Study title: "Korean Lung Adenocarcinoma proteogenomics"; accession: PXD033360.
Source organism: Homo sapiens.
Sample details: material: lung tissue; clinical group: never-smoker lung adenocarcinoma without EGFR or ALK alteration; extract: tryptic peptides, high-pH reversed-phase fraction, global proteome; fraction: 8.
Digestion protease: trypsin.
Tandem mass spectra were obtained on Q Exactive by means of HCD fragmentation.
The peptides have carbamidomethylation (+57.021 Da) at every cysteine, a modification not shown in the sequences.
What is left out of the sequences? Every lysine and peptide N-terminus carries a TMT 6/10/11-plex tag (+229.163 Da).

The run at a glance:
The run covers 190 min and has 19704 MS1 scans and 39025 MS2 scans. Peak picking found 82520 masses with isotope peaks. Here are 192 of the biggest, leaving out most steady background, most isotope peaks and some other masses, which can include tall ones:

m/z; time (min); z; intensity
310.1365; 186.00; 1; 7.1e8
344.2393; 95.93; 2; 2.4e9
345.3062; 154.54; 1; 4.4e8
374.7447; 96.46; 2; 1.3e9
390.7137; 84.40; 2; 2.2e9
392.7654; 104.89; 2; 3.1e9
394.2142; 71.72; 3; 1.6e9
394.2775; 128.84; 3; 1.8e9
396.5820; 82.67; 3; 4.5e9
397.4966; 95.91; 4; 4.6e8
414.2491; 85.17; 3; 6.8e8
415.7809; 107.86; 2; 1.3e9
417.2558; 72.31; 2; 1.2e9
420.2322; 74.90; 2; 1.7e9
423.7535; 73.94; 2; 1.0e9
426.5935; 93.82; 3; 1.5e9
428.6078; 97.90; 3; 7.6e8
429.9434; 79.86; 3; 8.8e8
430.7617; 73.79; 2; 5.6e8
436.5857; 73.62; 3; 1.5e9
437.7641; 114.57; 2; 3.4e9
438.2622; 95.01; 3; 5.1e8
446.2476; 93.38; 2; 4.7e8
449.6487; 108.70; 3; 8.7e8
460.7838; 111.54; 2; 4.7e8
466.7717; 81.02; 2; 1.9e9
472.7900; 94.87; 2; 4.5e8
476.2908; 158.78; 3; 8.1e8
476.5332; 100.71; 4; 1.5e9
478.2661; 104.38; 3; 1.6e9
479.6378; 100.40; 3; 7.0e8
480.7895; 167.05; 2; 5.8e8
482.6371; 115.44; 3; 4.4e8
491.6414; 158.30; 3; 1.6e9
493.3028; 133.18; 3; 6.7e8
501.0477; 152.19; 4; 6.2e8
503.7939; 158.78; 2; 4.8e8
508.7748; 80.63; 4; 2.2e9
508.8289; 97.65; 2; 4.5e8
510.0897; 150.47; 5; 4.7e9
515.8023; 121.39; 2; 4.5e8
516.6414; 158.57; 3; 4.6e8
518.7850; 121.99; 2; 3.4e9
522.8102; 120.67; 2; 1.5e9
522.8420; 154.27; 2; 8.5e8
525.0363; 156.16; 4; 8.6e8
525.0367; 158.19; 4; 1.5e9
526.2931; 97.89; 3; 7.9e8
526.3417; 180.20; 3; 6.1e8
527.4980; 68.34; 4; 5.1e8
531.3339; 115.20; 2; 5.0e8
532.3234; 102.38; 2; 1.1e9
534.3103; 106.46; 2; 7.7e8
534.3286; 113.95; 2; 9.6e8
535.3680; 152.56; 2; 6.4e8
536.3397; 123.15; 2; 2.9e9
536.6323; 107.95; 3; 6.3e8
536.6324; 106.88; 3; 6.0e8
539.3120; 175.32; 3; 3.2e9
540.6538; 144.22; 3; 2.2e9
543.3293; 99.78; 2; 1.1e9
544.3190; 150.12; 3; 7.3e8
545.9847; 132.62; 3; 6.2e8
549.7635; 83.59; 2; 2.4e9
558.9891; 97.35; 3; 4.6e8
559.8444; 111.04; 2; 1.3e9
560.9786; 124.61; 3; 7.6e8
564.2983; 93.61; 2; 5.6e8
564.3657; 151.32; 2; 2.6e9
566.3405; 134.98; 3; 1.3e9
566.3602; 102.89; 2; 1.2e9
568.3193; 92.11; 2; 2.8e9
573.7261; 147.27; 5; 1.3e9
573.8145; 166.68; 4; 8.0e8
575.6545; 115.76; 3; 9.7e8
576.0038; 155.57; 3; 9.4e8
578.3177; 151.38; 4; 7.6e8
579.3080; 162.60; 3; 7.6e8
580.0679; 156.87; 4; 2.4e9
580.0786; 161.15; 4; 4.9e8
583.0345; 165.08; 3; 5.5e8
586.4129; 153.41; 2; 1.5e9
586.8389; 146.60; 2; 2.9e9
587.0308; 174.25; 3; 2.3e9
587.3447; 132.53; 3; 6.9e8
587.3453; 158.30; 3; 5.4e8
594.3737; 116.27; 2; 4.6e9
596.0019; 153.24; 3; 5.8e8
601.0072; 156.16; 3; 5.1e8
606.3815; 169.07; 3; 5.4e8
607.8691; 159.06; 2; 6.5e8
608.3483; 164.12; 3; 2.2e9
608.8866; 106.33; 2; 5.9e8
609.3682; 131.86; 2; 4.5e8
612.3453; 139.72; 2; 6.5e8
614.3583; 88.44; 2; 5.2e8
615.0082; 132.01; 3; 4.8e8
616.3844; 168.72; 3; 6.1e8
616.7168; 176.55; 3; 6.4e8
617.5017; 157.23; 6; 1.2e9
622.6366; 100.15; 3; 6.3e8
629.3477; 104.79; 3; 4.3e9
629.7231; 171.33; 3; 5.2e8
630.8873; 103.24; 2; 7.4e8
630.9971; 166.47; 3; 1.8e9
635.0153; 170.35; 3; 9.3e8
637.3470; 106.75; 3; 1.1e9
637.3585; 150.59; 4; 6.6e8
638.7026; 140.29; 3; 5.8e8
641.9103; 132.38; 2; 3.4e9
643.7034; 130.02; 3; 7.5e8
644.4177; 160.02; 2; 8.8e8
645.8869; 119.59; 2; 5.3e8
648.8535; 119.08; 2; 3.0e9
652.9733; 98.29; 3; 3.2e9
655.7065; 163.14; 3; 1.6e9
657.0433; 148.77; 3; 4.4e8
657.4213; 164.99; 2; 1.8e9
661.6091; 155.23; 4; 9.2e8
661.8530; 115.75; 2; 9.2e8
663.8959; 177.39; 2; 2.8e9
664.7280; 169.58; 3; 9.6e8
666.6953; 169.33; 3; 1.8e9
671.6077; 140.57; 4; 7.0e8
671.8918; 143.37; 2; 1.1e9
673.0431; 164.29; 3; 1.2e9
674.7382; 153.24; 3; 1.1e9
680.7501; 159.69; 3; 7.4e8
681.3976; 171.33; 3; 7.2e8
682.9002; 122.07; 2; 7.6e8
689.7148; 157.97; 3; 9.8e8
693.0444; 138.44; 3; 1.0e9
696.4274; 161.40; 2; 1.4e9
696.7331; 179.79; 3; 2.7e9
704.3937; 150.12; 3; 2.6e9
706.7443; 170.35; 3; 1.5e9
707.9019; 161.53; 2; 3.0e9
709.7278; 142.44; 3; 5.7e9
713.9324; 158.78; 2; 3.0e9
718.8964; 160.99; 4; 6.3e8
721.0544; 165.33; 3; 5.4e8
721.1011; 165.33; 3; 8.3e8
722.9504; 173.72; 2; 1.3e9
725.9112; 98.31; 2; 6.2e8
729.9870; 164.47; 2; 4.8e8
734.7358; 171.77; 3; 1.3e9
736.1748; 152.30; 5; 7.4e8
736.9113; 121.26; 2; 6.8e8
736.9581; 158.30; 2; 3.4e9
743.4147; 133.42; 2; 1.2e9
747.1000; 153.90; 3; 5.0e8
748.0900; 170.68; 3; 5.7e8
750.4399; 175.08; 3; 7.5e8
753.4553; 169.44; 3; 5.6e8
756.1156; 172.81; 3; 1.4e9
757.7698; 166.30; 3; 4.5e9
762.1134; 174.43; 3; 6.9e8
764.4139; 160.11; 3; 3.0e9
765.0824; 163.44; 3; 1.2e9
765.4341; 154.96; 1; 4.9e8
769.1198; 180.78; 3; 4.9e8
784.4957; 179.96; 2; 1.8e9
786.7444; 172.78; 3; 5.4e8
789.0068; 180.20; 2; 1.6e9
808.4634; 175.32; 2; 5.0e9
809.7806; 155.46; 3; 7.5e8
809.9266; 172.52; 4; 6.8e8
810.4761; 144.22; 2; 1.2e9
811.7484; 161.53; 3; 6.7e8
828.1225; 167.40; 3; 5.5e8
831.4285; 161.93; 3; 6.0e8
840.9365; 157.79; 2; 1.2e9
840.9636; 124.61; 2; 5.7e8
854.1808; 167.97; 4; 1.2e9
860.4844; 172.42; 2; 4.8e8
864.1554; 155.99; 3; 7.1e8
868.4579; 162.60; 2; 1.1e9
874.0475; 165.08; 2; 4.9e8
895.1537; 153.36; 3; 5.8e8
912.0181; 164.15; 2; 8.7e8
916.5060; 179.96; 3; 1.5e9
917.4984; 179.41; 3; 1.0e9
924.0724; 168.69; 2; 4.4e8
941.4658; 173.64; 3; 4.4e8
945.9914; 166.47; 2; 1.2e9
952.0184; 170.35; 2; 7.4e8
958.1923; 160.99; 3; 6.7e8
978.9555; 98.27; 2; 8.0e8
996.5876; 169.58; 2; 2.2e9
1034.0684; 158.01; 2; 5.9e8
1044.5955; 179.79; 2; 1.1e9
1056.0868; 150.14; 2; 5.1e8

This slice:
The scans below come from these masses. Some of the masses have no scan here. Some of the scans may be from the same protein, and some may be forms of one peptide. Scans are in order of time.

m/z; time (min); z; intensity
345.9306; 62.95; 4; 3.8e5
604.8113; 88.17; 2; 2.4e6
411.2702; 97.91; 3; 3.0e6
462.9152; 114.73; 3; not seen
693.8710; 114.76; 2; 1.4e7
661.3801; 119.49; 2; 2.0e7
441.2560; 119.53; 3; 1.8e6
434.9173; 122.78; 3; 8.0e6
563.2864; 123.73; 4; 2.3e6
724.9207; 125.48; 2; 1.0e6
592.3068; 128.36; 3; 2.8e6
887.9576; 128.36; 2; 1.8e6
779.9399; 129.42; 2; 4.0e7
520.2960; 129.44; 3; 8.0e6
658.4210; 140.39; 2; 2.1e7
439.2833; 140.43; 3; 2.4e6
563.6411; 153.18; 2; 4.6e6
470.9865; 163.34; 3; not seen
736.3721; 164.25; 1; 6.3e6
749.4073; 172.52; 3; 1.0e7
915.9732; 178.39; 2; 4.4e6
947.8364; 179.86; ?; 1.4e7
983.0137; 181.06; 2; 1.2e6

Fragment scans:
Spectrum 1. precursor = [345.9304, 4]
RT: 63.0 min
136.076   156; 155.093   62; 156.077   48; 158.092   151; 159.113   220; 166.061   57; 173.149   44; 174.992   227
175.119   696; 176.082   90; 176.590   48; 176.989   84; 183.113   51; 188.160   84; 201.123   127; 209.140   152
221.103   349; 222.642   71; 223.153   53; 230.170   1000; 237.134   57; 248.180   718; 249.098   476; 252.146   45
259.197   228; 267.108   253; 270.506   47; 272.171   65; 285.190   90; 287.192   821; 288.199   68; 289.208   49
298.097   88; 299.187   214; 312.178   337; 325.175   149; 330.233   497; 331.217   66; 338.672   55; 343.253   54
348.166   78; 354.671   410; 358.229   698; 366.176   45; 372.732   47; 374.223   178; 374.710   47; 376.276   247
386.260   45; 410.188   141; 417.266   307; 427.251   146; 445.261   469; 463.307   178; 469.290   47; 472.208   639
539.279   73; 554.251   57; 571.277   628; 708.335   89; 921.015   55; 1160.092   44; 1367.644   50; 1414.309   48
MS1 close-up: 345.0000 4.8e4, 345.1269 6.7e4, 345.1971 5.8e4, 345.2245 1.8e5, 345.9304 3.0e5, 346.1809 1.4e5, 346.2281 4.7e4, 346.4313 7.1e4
Fragment ions:
175.119,y1 +R
312.178,y2 +H
472.208,y3 +C
571.277,y4 +V
708.335,y5 +H
354.671,y5^2
287.192,b1 +G
358.229,b2 +A
445.261,b3 +S
158.092,y1-NH3
554.251,y4-NH3
410.188,y6-H2O^2
427.251,b3-H2O
259.197,a1
330.233,a2
417.266,a3
209.140,internal HV-CO
237.134,internal HV
249.098,internal EH-H2O
267.108,internal EH
298.097,internal CH
348.166,internal VEH-H2O
366.176,internal VEH
230.170,whole tag
Rank 1: GASVEHVCHR (prob. 0.99)
From: Developmentally-regulated GTP-binding protein 2 (DRG2, P55039)

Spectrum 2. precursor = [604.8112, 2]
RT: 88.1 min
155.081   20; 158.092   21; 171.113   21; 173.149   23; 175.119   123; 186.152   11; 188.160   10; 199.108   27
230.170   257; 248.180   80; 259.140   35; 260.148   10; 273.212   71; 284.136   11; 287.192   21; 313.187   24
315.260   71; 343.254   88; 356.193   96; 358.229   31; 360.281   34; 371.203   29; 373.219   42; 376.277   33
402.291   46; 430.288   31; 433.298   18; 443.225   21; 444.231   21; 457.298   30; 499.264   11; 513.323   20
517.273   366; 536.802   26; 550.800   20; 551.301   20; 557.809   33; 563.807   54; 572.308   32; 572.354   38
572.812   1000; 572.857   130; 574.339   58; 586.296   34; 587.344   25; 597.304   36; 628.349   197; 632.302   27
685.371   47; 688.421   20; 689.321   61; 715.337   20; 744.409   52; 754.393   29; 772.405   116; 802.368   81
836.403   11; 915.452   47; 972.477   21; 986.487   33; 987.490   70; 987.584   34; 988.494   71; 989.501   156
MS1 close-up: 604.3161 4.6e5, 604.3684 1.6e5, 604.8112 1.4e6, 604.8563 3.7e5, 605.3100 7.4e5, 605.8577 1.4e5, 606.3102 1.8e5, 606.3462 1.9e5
Fragment ions:
175.119,y1 +R
373.219,y3 +PT
517.273,y5 +GS
259.140,y5^2
632.302,y6 +D
343.254,b1 +L
430.288,b2 +S
836.403,b6
158.092,y1-NH3
356.193,y3-NH3
443.225,y4-NH3
499.264,y5-H2O
715.337,y7-CH4SO
802.368,y8-CH4SO
513.323,b3-CH4SO
628.349,b4-CH4SO
685.371,b5-CH4SO
772.405,b6-CH4SO
915.452,b7-H2O
315.260,a1
402.291,a2
572.812,parent-CH4SO^2
230.170,whole tag
Rank 1: LSM[Oxidation]DGSPTR (prob. 0.99)
From: Plasma kallikrein (KLKB1, P03952)

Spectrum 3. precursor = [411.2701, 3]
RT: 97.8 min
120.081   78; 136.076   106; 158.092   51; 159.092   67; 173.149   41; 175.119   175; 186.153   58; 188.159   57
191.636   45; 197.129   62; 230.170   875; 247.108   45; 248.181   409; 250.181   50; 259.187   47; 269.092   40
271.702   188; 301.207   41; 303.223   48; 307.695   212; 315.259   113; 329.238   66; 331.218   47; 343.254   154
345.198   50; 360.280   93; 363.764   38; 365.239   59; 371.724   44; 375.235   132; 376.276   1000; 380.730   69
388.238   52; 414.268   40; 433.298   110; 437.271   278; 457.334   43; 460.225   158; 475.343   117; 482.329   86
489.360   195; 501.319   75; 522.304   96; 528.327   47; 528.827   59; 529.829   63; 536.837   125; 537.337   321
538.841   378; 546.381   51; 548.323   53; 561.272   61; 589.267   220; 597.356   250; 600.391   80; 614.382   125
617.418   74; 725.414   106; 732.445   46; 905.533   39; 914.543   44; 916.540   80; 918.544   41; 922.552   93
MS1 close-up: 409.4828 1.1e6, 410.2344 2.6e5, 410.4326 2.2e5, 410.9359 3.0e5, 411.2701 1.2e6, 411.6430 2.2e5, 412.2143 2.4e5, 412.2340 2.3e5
Fragment ions: no ion series assigned
Rank 1: no peptide assigned

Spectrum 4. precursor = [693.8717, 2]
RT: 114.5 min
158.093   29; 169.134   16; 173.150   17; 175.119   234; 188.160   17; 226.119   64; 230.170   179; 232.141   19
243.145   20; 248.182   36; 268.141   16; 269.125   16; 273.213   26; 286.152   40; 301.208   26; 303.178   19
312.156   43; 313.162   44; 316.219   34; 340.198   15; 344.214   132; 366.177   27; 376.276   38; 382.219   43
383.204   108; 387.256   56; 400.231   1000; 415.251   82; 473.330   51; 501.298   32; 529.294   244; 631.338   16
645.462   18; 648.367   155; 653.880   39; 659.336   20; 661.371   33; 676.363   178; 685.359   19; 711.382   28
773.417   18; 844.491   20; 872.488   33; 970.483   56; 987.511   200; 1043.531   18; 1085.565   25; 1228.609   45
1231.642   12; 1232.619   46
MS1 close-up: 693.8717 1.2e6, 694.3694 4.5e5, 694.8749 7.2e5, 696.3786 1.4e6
Fragment ions:
175.119,y1 +R
303.178,y2 +Q
400.231,y3 +P
711.382,y6 +PVD
1043.531,y9 +ANF
344.214,b1 +N
415.251,b2 +A
529.294,b3 +N
676.363,b4 +F
773.417,b5 +P
872.488,b6 +V
987.511,b7 +D
158.093,y1-NH3
286.152,y2-NH3
382.219,y3-H2O
383.204,y3-NH3
659.336,b4-NH3
970.483,b7-NH3
316.219,a1
387.256,a2
501.298,a3
648.367,a4
844.491,a6
685.359,parent-NH3^2
226.119,internal PQ
312.156,internal PVD
230.170,whole tag
Rank 1: NANFPVDPQR (prob. 0.99)
From: S-formylglutathione hydrolase (ESD, P10768)

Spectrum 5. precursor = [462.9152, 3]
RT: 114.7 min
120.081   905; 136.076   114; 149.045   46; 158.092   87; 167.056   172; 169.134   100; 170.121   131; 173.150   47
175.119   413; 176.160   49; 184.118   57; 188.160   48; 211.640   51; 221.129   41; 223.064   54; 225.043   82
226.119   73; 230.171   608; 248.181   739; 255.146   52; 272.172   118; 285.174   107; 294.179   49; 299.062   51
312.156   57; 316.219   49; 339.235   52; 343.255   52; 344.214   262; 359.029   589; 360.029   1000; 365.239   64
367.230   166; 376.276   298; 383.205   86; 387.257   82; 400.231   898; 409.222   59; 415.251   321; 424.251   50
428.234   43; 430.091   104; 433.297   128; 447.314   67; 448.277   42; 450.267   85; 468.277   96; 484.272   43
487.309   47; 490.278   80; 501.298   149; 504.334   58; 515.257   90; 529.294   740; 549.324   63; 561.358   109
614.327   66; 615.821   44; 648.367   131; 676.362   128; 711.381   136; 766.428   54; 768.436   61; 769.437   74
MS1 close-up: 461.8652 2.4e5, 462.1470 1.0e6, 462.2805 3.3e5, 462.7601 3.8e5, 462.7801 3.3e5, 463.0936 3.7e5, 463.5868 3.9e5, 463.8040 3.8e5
Same neutral mass as scan 4, in a different charge state and at about the same time. Recurring here: scan 4's b1, b2, b3, b4, y1, y3 and y6.
Fragment ions:
175.119,y1 +R
400.231,y3 +PQ
515.257,y4 +D
614.327,y5 +V
711.381,y6 +P
344.214,b1 +N
415.251,b2 +A
529.294,b3 +N
676.362,b4 +F
158.092,y1-NH3
383.205,y3-NH3
316.219,a1
387.257,a2
501.298,a3
648.367,a4
226.119,internal PQ
312.156,internal PVD
120.081,immonium F
230.171,whole tag
Rank 1: NANFPVDPQR (prob. 0.99)
From: S-formylglutathione hydrolase (ESD, P10768)

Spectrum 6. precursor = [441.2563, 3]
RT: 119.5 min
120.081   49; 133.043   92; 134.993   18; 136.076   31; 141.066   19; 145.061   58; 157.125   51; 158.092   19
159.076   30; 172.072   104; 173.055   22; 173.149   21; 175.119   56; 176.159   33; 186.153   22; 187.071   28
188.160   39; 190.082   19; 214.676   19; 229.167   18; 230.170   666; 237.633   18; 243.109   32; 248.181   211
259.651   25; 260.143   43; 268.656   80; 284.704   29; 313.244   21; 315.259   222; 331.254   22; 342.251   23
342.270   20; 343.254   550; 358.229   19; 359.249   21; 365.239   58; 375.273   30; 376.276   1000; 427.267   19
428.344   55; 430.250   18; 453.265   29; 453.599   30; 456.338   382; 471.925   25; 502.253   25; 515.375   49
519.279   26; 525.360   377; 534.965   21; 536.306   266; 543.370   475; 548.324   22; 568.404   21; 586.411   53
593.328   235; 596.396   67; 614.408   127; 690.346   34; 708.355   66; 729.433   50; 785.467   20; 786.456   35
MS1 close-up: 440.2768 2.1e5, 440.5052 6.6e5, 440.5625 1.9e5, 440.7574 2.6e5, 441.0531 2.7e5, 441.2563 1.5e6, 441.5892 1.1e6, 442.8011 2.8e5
Fragment ions:
376.276,y1 +K
536.306,y2 +C
268.656,y2^2
593.328,y3 +G
708.355,y4 +N[Deamidated]
343.254,b1 +I
456.338,b2 +I
543.370,b3 +S
614.408,b4 +A
729.433,b5 +N[Deamidated]
786.456,b6 +G
359.249,y1-NH3
519.279,y2-NH3
260.143,y2-NH3^2
690.346,y4-H2O
525.360,b3-H2O
596.396,b4-H2O
315.259,a1
428.344,a2
515.375,a3
586.411,a4
141.066,internal SA-H2O
145.061,internal N[Deamidated]G-CO
159.076,internal SA
173.055,internal N[Deamidated]G
187.071,internal AN[Deamidated]
133.043,immonium C(cam)
230.170,whole tag
Rank 1: IISAN[Deamidated]GCK (prob. 0.99)
From: Sodium/potassium-transporting ATPase subunit alpha-1 (ATP1A1, P05023)

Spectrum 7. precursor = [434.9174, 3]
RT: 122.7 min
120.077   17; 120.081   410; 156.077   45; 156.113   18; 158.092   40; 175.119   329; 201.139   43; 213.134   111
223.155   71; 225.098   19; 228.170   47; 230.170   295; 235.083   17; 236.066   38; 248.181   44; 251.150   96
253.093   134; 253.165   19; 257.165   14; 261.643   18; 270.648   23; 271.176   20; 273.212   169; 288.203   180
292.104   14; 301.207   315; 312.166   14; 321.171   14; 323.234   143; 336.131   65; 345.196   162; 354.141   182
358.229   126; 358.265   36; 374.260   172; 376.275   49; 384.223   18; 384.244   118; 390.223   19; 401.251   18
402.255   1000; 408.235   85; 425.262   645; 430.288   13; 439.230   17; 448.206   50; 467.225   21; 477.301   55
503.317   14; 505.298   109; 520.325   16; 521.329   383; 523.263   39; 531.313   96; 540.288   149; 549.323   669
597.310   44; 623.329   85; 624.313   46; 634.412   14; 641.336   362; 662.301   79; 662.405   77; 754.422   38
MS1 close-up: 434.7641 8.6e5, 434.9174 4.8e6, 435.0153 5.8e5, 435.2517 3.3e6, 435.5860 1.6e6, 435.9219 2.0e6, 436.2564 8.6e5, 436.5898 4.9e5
Fragment ions:
175.119,y1 +R
288.203,y2 +I
425.262,y3 +H
213.134,y3^2
540.288,y4 +D
270.648,y4^2
641.336,y5 +T
321.171,y5^2
754.422,y6 +I
301.207,b1 +A
402.255,b2 +T
549.323,b3 +F
662.405,b4 +I
158.092,y1-NH3
271.176,y2-NH3
408.235,y3-NH3
523.263,y4-NH3
261.643,y4-H2O^2
623.329,y5-H2O
624.313,y5-NH3
312.166,y5-H2O^2
384.244,b2-H2O
531.313,b3-H2O
273.212,a1
374.260,a2
521.329,a3
634.412,a4
223.155,internal HI-CO
225.098,internal DH-CO
251.150,internal HI
253.093,internal DH
336.131,internal TDH-H2O
354.141,internal TDH
467.225,internal ITDH
120.081,immonium F
230.170,whole tag
Rank 1: ATFITDHIR (prob. 0.99)
From: S-formylglutathione hydrolase (ESD, P10768)

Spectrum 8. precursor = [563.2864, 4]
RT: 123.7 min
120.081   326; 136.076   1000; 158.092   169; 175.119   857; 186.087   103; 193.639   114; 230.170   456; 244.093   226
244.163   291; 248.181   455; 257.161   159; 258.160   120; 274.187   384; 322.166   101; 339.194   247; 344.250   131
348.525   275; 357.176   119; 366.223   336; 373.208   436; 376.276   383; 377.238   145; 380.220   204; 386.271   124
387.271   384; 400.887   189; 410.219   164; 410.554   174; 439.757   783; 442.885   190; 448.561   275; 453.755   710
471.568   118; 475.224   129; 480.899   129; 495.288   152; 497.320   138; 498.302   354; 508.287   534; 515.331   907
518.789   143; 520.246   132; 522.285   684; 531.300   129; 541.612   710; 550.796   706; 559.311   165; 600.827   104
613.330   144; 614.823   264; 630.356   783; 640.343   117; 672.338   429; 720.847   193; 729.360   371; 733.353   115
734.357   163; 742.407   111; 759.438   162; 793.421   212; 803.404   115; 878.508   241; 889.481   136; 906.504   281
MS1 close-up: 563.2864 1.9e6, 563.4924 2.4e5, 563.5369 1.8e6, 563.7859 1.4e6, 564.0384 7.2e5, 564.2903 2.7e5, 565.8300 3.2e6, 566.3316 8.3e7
Fragment ions:
175.119,y1 +R
274.187,y2 +V
387.271,y3 +L
515.331,y4 +Q
630.356,y5 +D
793.421,y6 +Y
386.271,b1 +R
193.639,b1^2
258.160,b2^2 +E
759.438,b4 +PF
380.220,b4^2
906.504,b5 +F
453.755,b5^2
522.285,b6^2 +H
348.525,b6^3
550.796,b7^2 +G
614.823,b8^2 +Q
410.219,b8^3
672.338,b9^2 +D
448.561,b9^3
729.360,b10^2 +N
158.092,y1-NH3
257.161,y2-NH3
497.320,y4-H2O
498.302,y4-NH3
613.330,y5-NH3
742.407,b4-NH3
889.481,b5-NH3
720.847,b10-NH3^2
878.508,a5
186.087,internal GQ
244.093,internal QD
357.176,internal DQL
120.081,immonium F
136.076,immonium Y
230.170,whole tag
410.554,b8^3 isotope
Rank 1: REPFFHGQDNYDQLVR (prob. 0.99)
From: Casein kinase II subunit alpha' (CSNK2A2, P19784)

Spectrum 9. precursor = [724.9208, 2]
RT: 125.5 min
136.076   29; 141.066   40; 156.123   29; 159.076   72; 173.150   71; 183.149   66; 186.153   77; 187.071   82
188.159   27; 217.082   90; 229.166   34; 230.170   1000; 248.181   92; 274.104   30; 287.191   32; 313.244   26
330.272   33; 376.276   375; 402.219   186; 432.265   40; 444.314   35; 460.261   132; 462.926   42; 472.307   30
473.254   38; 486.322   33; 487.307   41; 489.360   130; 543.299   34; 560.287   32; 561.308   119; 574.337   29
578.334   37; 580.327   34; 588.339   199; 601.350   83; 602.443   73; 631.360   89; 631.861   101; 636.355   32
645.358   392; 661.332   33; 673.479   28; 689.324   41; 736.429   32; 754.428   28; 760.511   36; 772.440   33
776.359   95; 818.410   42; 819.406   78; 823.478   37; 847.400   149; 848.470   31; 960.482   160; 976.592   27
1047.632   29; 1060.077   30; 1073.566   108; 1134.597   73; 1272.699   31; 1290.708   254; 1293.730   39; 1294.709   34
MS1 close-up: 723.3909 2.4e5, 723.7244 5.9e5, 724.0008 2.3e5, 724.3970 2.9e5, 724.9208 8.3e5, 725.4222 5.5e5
Fragment ions:
376.276,y1 +K
489.360,y2 +L
602.443,y3 +L
673.479,y4 +A
760.511,y5 +S
976.592,y7 +SE
1047.632,y8 +A
287.191,b1 +G
402.219,b2 +D
473.254,b3 +A
560.287,b4 +S
689.324,b5 +E
776.359,b6 +S
847.400,b7 +A
960.482,b8 +L
1073.566,b9 +L
661.332,a5
819.406,a7
274.104,internal DAS
230.170,whole tag
Rank 1: GDASESALLK (prob. 0.99)
From: Sodium/potassium-transporting ATPase subunit alpha-1 (ATP1A1, P05023) (or a close relative)

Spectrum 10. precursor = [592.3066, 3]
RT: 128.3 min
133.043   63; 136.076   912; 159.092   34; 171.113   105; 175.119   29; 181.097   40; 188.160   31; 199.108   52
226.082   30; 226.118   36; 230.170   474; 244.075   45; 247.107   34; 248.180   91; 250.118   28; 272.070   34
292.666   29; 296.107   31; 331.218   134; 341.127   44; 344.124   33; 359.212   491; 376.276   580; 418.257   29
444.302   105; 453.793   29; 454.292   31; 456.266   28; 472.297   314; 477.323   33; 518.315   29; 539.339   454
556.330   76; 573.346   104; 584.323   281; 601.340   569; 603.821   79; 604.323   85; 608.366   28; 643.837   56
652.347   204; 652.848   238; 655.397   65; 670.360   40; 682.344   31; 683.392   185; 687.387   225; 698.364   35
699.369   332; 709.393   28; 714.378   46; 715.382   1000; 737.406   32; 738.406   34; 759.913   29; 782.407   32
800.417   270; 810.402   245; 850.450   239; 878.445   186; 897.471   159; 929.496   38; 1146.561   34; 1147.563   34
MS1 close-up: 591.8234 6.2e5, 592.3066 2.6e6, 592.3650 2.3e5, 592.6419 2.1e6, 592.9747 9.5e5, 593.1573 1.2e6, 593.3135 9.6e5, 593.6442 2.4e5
Fragment ions:
376.276,y1 +K
539.339,y2 +Y
699.369,y3 +C
800.417,y4 +T
897.471,y5 +P
359.212,b1 +E
472.297,b2 +I
601.340,b3 +E
715.382,b4 +N
878.445,b5 +Y
682.344,y3-NH3
782.407,y4-H2O
331.218,a1
444.302,a2
573.346,a3
687.387,a4
850.450,a5
171.113,internal PT-CO
181.097,internal PT-H2O
199.108,internal PT
133.043,immonium C(cam)
136.076,immonium Y
230.170,whole tag
Rank 1: EIENYPTCYK (prob. 0.99)
From: Gamma-soluble NSF attachment protein (NAPG, Q99747)

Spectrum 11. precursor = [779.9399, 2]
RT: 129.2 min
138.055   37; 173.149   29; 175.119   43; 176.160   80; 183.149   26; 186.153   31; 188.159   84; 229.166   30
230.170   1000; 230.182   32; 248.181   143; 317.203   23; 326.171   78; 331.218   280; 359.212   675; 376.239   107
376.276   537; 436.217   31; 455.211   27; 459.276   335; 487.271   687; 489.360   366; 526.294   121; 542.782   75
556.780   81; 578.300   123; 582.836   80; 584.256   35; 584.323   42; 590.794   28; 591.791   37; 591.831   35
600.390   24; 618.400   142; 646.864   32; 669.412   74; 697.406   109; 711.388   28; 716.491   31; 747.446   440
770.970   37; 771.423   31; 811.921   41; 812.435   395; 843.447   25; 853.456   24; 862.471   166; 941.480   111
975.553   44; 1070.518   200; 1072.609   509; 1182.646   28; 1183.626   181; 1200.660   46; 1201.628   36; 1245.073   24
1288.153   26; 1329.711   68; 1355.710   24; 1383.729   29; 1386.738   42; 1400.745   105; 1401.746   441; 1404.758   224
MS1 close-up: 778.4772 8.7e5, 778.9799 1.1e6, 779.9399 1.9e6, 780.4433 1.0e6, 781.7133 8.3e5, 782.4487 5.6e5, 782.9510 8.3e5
Fragment ions:
376.276,y1 +K
489.360,y2 +L
618.400,y3 +E
747.446,y4 +E
862.471,y5 +D
975.553,y6 +L
1072.609,y7 +P
1200.660,y8 +Q
359.212,b1 +E
487.271,b2 +Q
584.323,b3 +P
697.406,b4 +L
812.435,b5 +D
941.480,b6 +E
1070.518,b7 +E
600.390,y3-H2O
1182.646,y8-H2O
591.831,y8-H2O^2
331.218,a1
459.276,a2
669.412,a4
771.423,parent-NH3^2
326.171,internal PLD
455.211,internal PLDE
584.256,internal PLDEE
230.170,whole tag
Rank 1: EQPLDEELK (prob. 0.99)
From: Sodium/potassium-transporting ATPase subunit alpha-1 (ATP1A1, P05023)

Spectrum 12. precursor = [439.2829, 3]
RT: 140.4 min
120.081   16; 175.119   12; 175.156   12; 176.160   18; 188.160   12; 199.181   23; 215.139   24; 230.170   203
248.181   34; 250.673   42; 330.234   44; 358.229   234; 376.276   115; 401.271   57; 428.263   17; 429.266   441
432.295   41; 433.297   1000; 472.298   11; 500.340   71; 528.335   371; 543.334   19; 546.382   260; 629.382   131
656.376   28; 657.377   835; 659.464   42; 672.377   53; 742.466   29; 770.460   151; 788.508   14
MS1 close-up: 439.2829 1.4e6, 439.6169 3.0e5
Fragment ions:
376.276,y1 +K
433.297,y2 +G
546.382,y3 +L
659.464,y4 +L
330.234,y4^2
788.508,y5 +E
358.229,b1 +Q
429.266,b2 +A
528.335,b3 +V
657.377,b4 +E
770.460,b5 +L
401.271,a2
500.340,a3
629.382,a4
742.466,a5
230.170,whole tag
Rank 1: QAVELLGK (prob. 0.99)
From: Gamma-soluble NSF attachment protein (NAPG, Q99747)

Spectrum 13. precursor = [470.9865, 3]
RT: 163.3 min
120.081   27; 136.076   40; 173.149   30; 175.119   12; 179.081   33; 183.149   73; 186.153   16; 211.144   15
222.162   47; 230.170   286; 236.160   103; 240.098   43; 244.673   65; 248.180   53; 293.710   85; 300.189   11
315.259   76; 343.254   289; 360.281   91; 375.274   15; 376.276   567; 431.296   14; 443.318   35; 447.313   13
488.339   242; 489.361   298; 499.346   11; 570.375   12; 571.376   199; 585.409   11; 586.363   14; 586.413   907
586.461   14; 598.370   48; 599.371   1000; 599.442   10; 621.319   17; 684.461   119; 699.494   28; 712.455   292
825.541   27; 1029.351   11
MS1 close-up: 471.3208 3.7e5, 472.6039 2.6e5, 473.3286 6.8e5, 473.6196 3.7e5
Fragment ions:
376.276,y1 +K
489.361,y2 +L
586.413,y3 +P
293.710,y3^2
699.494,y4 +L
343.254,b1 +L
599.371,b3 +QQ
712.455,b4 +L
825.541,b5 +L
315.259,a1
443.318,a2
571.376,a3
684.461,a4
183.149,internal LP-CO
211.144,internal LP
230.170,whole tag
Rank 1: LQQLLPLK (prob. 0.99)
From: Vitamin K-dependent gamma-carboxylase (GGCX, P38435)

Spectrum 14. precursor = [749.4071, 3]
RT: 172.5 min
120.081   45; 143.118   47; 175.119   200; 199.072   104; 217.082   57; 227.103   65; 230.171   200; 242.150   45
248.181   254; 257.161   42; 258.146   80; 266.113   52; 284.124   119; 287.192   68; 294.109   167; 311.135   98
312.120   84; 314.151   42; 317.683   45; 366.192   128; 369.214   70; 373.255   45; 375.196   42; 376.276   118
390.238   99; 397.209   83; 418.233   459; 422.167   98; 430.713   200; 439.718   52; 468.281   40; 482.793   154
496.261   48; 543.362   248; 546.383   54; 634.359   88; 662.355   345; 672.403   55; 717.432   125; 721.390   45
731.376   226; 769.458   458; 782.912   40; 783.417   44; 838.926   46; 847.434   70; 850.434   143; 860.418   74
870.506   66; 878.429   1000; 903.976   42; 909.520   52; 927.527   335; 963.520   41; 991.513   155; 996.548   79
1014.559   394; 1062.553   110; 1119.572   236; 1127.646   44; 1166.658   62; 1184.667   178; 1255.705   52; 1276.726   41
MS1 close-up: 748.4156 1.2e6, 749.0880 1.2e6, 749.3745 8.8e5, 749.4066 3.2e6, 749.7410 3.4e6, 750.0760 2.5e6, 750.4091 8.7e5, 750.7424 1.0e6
Fragment ions:
175.119,y1 +R
373.255,y3 +VV
543.362,y5 +GL
672.403,y6 +E
769.458,y7 +P
870.506,y8 +T
927.527,y9 +G
1014.559,y10 +S
1127.646,y11 +L
1184.667,y12 +G
1255.705,y13 +A
287.192,b1 +G
418.233,b2 +M
662.355,b4 +PF
878.429,b6 +SE
991.513,b7 +L
1062.553,b8 +A
1119.572,b9 +G
257.161,y2-NH3
909.520,y9-H2O
996.548,y10-H2O
1166.658,y12-H2O
731.376,b5-H2O
860.418,b6-H2O
390.238,a2
634.359,a4
850.434,a6
963.520,a7
199.072,internal SE-H2O
217.082,internal SE
227.103,internal PE
242.150,internal LAG
258.146,internal GLS
266.113,internal PEG-H2O
284.124,internal PEG
397.209,internal PEGL
120.081,immonium F
230.171,whole tag
Rank 1: GMPFSELAGLSGTPEGLVVR (prob. 0.99)
From: Superkiller complex protein 2 (SKIC2, Q15477)

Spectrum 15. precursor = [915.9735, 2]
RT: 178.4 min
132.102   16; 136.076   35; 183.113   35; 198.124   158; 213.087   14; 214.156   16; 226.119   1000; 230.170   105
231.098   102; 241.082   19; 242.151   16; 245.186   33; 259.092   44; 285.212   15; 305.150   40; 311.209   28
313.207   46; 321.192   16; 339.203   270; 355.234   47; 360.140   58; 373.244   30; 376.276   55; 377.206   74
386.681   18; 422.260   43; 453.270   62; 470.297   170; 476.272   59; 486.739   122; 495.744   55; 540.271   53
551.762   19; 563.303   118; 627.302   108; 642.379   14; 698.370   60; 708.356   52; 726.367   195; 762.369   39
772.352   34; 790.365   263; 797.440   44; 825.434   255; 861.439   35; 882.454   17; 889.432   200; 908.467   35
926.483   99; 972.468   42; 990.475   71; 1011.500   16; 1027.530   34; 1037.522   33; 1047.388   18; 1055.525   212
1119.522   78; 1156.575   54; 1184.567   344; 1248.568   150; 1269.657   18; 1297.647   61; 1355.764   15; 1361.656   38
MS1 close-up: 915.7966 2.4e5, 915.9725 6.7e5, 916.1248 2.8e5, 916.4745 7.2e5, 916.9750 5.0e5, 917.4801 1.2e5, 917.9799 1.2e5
Fragment ions:
132.102,y1 +I
245.186,y2 +L
373.244,y3 +Q
470.297,y4 +P
377.206,b1 +M[Oxidation]
540.271,b2 +Y
627.302,b3 +S
790.365,b4 +Y
889.432,b5 +V
990.475,b6 +T
1119.522,b7 +E
1248.568,b8 +E
1361.656,b9 +L
355.234,y3-H2O
453.270,y4-NH3
476.272,b2-CH4SO
563.303,b3-CH4SO
726.367,b4-CH4SO
772.352,b4-H2O
825.434,b5-CH4SO
926.483,b6-CH4SO
972.468,b6-H2O
1055.525,b7-CH4SO
1184.567,b8-CH4SO
1297.647,b9-CH4SO
762.369,a4
861.439,a5
339.203,internal LPQ
360.140,internal TEE
136.076,immonium Y
230.170,whole tag
Rank 1: M[Oxidation]YSYVTEELPQLI (prob. 0.99)
From: S-formylglutathione hydrolase (ESD, P10768)

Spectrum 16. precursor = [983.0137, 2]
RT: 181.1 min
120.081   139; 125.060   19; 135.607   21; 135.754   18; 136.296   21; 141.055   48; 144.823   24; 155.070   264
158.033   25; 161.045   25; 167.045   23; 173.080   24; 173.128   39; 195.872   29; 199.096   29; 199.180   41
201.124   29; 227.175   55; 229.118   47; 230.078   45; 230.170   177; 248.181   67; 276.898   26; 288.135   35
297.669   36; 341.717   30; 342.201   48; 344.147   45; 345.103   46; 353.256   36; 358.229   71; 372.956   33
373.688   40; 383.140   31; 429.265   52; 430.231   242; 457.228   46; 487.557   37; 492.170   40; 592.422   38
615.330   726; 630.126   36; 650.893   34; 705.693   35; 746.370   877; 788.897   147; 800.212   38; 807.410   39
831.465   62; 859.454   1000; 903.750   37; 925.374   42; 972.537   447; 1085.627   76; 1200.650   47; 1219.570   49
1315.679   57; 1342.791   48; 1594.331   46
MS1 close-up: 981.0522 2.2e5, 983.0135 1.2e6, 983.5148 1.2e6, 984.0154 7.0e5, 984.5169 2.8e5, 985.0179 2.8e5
Fragment ions:
358.229,b1 +Q
429.265,b2 +A
615.330,b4 +AD
746.370,b5 +M
859.454,b6 +I
972.537,b7 +L
1085.627,b8 +L
1200.650,b9 +D
1315.679,b10 +D
831.465,a6
173.128,internal SI-CO
199.180,internal IL-CO
201.124,internal SI
227.175,internal IL
229.118,internal LD
230.078,internal DN
342.201,internal LLD
344.147,internal LDD
345.103,internal DDN
457.228,internal LLDD
492.170,internal DDNF
120.081,immonium F
230.170,whole tag
Rank 1: QAADMILLDDNFASIV (prob. 0.99)
From: Sodium/potassium-transporting ATPase subunit alpha-1 (ATP1A1, P05023) (or a close relative)

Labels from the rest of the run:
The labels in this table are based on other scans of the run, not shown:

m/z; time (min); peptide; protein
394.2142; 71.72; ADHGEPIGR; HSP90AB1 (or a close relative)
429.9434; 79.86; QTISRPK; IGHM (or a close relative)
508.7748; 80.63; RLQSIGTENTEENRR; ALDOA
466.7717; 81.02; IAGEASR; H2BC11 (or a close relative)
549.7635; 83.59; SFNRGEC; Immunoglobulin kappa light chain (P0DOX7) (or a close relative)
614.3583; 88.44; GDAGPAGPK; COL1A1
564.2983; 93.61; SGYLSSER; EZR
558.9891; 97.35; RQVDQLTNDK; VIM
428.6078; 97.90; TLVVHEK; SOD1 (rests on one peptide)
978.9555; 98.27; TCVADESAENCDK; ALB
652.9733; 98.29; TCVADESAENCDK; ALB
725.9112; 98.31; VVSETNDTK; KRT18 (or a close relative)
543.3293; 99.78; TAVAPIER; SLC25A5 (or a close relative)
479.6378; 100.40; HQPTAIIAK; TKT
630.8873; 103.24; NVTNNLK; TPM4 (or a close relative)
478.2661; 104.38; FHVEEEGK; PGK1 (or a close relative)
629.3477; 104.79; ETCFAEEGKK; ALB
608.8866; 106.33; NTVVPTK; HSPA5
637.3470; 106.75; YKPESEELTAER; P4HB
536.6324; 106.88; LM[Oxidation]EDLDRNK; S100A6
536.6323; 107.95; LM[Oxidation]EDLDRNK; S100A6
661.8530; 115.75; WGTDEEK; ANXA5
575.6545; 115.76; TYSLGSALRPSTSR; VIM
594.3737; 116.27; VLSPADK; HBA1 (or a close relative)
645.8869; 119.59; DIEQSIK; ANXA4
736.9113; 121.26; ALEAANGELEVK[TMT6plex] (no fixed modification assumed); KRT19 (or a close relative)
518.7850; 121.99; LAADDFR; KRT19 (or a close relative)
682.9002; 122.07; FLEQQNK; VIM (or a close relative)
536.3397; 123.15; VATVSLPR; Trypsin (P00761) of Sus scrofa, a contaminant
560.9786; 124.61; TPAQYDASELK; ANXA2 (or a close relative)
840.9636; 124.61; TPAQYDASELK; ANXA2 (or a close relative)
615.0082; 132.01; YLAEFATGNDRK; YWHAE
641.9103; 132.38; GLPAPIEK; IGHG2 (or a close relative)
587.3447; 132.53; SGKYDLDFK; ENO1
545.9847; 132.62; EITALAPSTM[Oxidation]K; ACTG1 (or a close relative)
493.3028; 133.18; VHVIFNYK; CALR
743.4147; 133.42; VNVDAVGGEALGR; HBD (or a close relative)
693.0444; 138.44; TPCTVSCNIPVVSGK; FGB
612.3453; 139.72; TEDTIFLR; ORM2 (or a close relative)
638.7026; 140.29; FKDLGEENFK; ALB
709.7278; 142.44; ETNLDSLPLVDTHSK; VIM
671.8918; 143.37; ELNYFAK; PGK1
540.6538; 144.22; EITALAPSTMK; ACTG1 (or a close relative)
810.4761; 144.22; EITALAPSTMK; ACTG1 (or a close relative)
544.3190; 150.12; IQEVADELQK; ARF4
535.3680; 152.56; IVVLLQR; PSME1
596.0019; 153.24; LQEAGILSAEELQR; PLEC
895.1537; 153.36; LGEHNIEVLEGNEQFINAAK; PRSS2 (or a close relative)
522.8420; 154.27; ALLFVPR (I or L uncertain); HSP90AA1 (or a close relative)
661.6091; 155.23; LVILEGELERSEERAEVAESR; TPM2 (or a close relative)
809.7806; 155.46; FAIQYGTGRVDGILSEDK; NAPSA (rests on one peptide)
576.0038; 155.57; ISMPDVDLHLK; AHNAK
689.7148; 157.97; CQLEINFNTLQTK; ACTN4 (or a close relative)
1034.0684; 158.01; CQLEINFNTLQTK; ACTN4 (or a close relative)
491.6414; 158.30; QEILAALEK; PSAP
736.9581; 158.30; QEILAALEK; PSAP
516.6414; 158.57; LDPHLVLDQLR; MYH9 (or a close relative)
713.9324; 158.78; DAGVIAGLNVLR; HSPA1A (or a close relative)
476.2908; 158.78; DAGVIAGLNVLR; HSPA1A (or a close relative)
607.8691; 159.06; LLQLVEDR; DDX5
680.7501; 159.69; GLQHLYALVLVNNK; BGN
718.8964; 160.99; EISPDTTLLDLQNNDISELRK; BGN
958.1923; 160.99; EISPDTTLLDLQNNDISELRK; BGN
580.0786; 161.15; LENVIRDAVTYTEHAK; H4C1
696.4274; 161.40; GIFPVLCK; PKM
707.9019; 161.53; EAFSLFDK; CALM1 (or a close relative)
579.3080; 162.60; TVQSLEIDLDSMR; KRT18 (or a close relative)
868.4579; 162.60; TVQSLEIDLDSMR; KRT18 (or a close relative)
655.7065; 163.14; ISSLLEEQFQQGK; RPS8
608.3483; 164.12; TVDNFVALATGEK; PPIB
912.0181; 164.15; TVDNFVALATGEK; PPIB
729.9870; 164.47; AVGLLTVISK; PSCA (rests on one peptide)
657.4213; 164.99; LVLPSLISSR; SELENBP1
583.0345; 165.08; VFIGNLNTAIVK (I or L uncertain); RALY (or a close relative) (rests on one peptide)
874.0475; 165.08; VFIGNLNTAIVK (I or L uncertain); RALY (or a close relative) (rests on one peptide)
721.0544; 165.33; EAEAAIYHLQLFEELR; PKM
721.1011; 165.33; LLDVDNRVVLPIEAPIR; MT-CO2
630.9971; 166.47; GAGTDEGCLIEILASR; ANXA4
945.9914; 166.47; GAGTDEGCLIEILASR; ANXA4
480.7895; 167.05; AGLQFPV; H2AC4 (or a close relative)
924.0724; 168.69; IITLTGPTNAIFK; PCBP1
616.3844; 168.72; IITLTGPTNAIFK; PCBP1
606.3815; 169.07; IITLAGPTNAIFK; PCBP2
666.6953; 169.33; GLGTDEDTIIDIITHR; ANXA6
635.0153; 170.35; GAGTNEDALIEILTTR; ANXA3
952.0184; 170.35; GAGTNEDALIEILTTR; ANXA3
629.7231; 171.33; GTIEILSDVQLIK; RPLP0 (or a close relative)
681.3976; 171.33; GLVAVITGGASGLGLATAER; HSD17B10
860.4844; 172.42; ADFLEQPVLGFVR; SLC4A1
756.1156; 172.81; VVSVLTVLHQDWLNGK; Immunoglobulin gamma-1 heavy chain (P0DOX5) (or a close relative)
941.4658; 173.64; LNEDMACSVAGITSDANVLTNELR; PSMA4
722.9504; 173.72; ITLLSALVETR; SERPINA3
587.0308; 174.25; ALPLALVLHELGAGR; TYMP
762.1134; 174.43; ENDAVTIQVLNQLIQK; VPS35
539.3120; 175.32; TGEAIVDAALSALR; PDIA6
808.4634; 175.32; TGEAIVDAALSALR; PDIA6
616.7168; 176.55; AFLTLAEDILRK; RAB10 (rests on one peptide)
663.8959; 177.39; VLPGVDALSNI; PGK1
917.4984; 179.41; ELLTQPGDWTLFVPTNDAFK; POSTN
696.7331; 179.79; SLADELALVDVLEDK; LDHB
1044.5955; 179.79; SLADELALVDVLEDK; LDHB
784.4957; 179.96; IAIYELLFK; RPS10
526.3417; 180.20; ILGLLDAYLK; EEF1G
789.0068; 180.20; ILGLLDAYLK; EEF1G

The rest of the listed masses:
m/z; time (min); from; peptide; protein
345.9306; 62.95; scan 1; GASVEHVCHR; DRG2
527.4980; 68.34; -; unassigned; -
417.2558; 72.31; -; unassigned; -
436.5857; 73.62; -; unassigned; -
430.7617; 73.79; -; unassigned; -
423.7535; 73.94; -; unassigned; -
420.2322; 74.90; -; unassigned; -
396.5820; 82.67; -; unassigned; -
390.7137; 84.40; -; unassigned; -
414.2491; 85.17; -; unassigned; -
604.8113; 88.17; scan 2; LSM[Oxidation]DGSPTR; KLKB1
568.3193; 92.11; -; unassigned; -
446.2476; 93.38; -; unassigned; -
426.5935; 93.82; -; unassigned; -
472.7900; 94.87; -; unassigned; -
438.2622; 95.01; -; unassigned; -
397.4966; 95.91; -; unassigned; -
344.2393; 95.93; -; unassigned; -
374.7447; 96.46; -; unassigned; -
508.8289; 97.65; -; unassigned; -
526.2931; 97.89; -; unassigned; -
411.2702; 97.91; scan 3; unassigned; -
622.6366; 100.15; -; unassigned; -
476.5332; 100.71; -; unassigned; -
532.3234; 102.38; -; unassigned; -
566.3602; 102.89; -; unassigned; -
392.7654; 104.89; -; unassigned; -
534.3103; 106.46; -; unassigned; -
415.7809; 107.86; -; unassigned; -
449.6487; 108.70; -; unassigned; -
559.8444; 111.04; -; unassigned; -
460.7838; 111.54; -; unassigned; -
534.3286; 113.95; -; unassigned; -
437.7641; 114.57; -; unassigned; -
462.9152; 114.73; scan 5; NANFPVDPQR; ESD
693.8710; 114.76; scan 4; NANFPVDPQR; ESD
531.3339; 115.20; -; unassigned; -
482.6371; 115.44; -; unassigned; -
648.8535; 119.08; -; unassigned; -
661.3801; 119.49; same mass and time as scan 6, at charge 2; IISAN[Deamidated]GCK; ATP1A1
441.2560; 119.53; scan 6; IISAN[Deamidated]GCK; ATP1A1
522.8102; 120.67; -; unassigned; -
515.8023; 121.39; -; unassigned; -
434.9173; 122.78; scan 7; ATFITDHIR; ESD
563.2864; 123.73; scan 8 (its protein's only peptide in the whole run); REPFFHGQDNYDQLVR; CSNK2A2 (rests on one peptide)
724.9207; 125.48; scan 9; GDASESALLK; ATP1A1 (or a close relative)
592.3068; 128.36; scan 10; EIENYPTCYK; NAPG
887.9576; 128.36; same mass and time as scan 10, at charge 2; EIENYPTCYK; NAPG
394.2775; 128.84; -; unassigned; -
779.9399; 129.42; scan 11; EQPLDEELK; ATP1A1
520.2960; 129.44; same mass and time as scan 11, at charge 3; EQPLDEELK; ATP1A1
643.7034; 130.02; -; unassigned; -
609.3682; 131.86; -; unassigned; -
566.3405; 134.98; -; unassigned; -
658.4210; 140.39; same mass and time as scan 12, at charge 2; QAVELLGK; NAPG
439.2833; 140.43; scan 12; QAVELLGK; NAPG
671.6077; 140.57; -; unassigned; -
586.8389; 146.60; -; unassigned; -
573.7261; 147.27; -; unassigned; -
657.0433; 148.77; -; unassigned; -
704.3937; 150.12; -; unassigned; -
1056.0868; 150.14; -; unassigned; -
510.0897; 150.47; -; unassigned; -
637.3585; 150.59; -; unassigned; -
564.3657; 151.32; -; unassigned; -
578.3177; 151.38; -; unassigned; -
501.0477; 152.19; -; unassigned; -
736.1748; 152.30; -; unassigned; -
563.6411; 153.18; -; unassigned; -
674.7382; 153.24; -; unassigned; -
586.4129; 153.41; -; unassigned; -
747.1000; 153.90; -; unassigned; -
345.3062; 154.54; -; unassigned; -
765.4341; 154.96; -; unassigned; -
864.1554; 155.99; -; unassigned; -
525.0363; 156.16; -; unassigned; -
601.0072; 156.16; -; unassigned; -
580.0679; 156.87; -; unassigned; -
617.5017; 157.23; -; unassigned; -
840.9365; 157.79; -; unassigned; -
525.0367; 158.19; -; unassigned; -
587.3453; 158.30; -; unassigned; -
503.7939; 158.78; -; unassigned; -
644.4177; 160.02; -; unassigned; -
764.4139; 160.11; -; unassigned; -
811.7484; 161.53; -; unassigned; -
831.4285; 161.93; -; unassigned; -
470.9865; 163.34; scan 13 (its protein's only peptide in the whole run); LQQLLPLK; GGCX (rests on one peptide)
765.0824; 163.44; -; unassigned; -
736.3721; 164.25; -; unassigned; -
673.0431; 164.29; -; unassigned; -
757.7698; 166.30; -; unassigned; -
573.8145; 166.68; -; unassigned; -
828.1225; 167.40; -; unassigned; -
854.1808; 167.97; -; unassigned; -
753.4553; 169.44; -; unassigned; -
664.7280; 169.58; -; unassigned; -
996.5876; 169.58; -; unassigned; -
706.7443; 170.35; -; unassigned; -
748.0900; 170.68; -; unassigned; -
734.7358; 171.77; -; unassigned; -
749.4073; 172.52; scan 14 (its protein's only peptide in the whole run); GMPFSELAGLSGTPEGLVVR; SKIC2 (rests on one peptide)
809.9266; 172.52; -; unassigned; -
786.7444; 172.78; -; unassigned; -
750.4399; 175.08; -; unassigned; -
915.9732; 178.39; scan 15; M[Oxidation]YSYVTEELPQLI; ESD
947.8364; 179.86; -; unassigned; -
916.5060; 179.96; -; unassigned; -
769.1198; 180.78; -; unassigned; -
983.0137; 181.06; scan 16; QAADMILLDDNFASIV; ATP1A1 (or a close relative)
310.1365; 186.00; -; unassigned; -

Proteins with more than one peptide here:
- Scans 4, 5, 7 and 15: 3 peptides of S-formylglutathione hydrolase (ESD, P10768). These scans cover residues 120-142 and 266-274 of its 282 residues.
- Scans 6, 9, 11 and 16: 4 peptides of Sodium/potassium-transporting ATPase subunit alpha-1 (ATP1A1, P05023). These scans cover residues 205-212, 449-458, 527-535 and 744-759 of its 1023 residues. 2 of the peptides could also come from a close relative.
- Scans 10 and 12: 2 peptides of Gamma-soluble NSF attachment protein (NAPG, Q99747). These scans cover residues 152-159 and 186-195 of its 312 residues.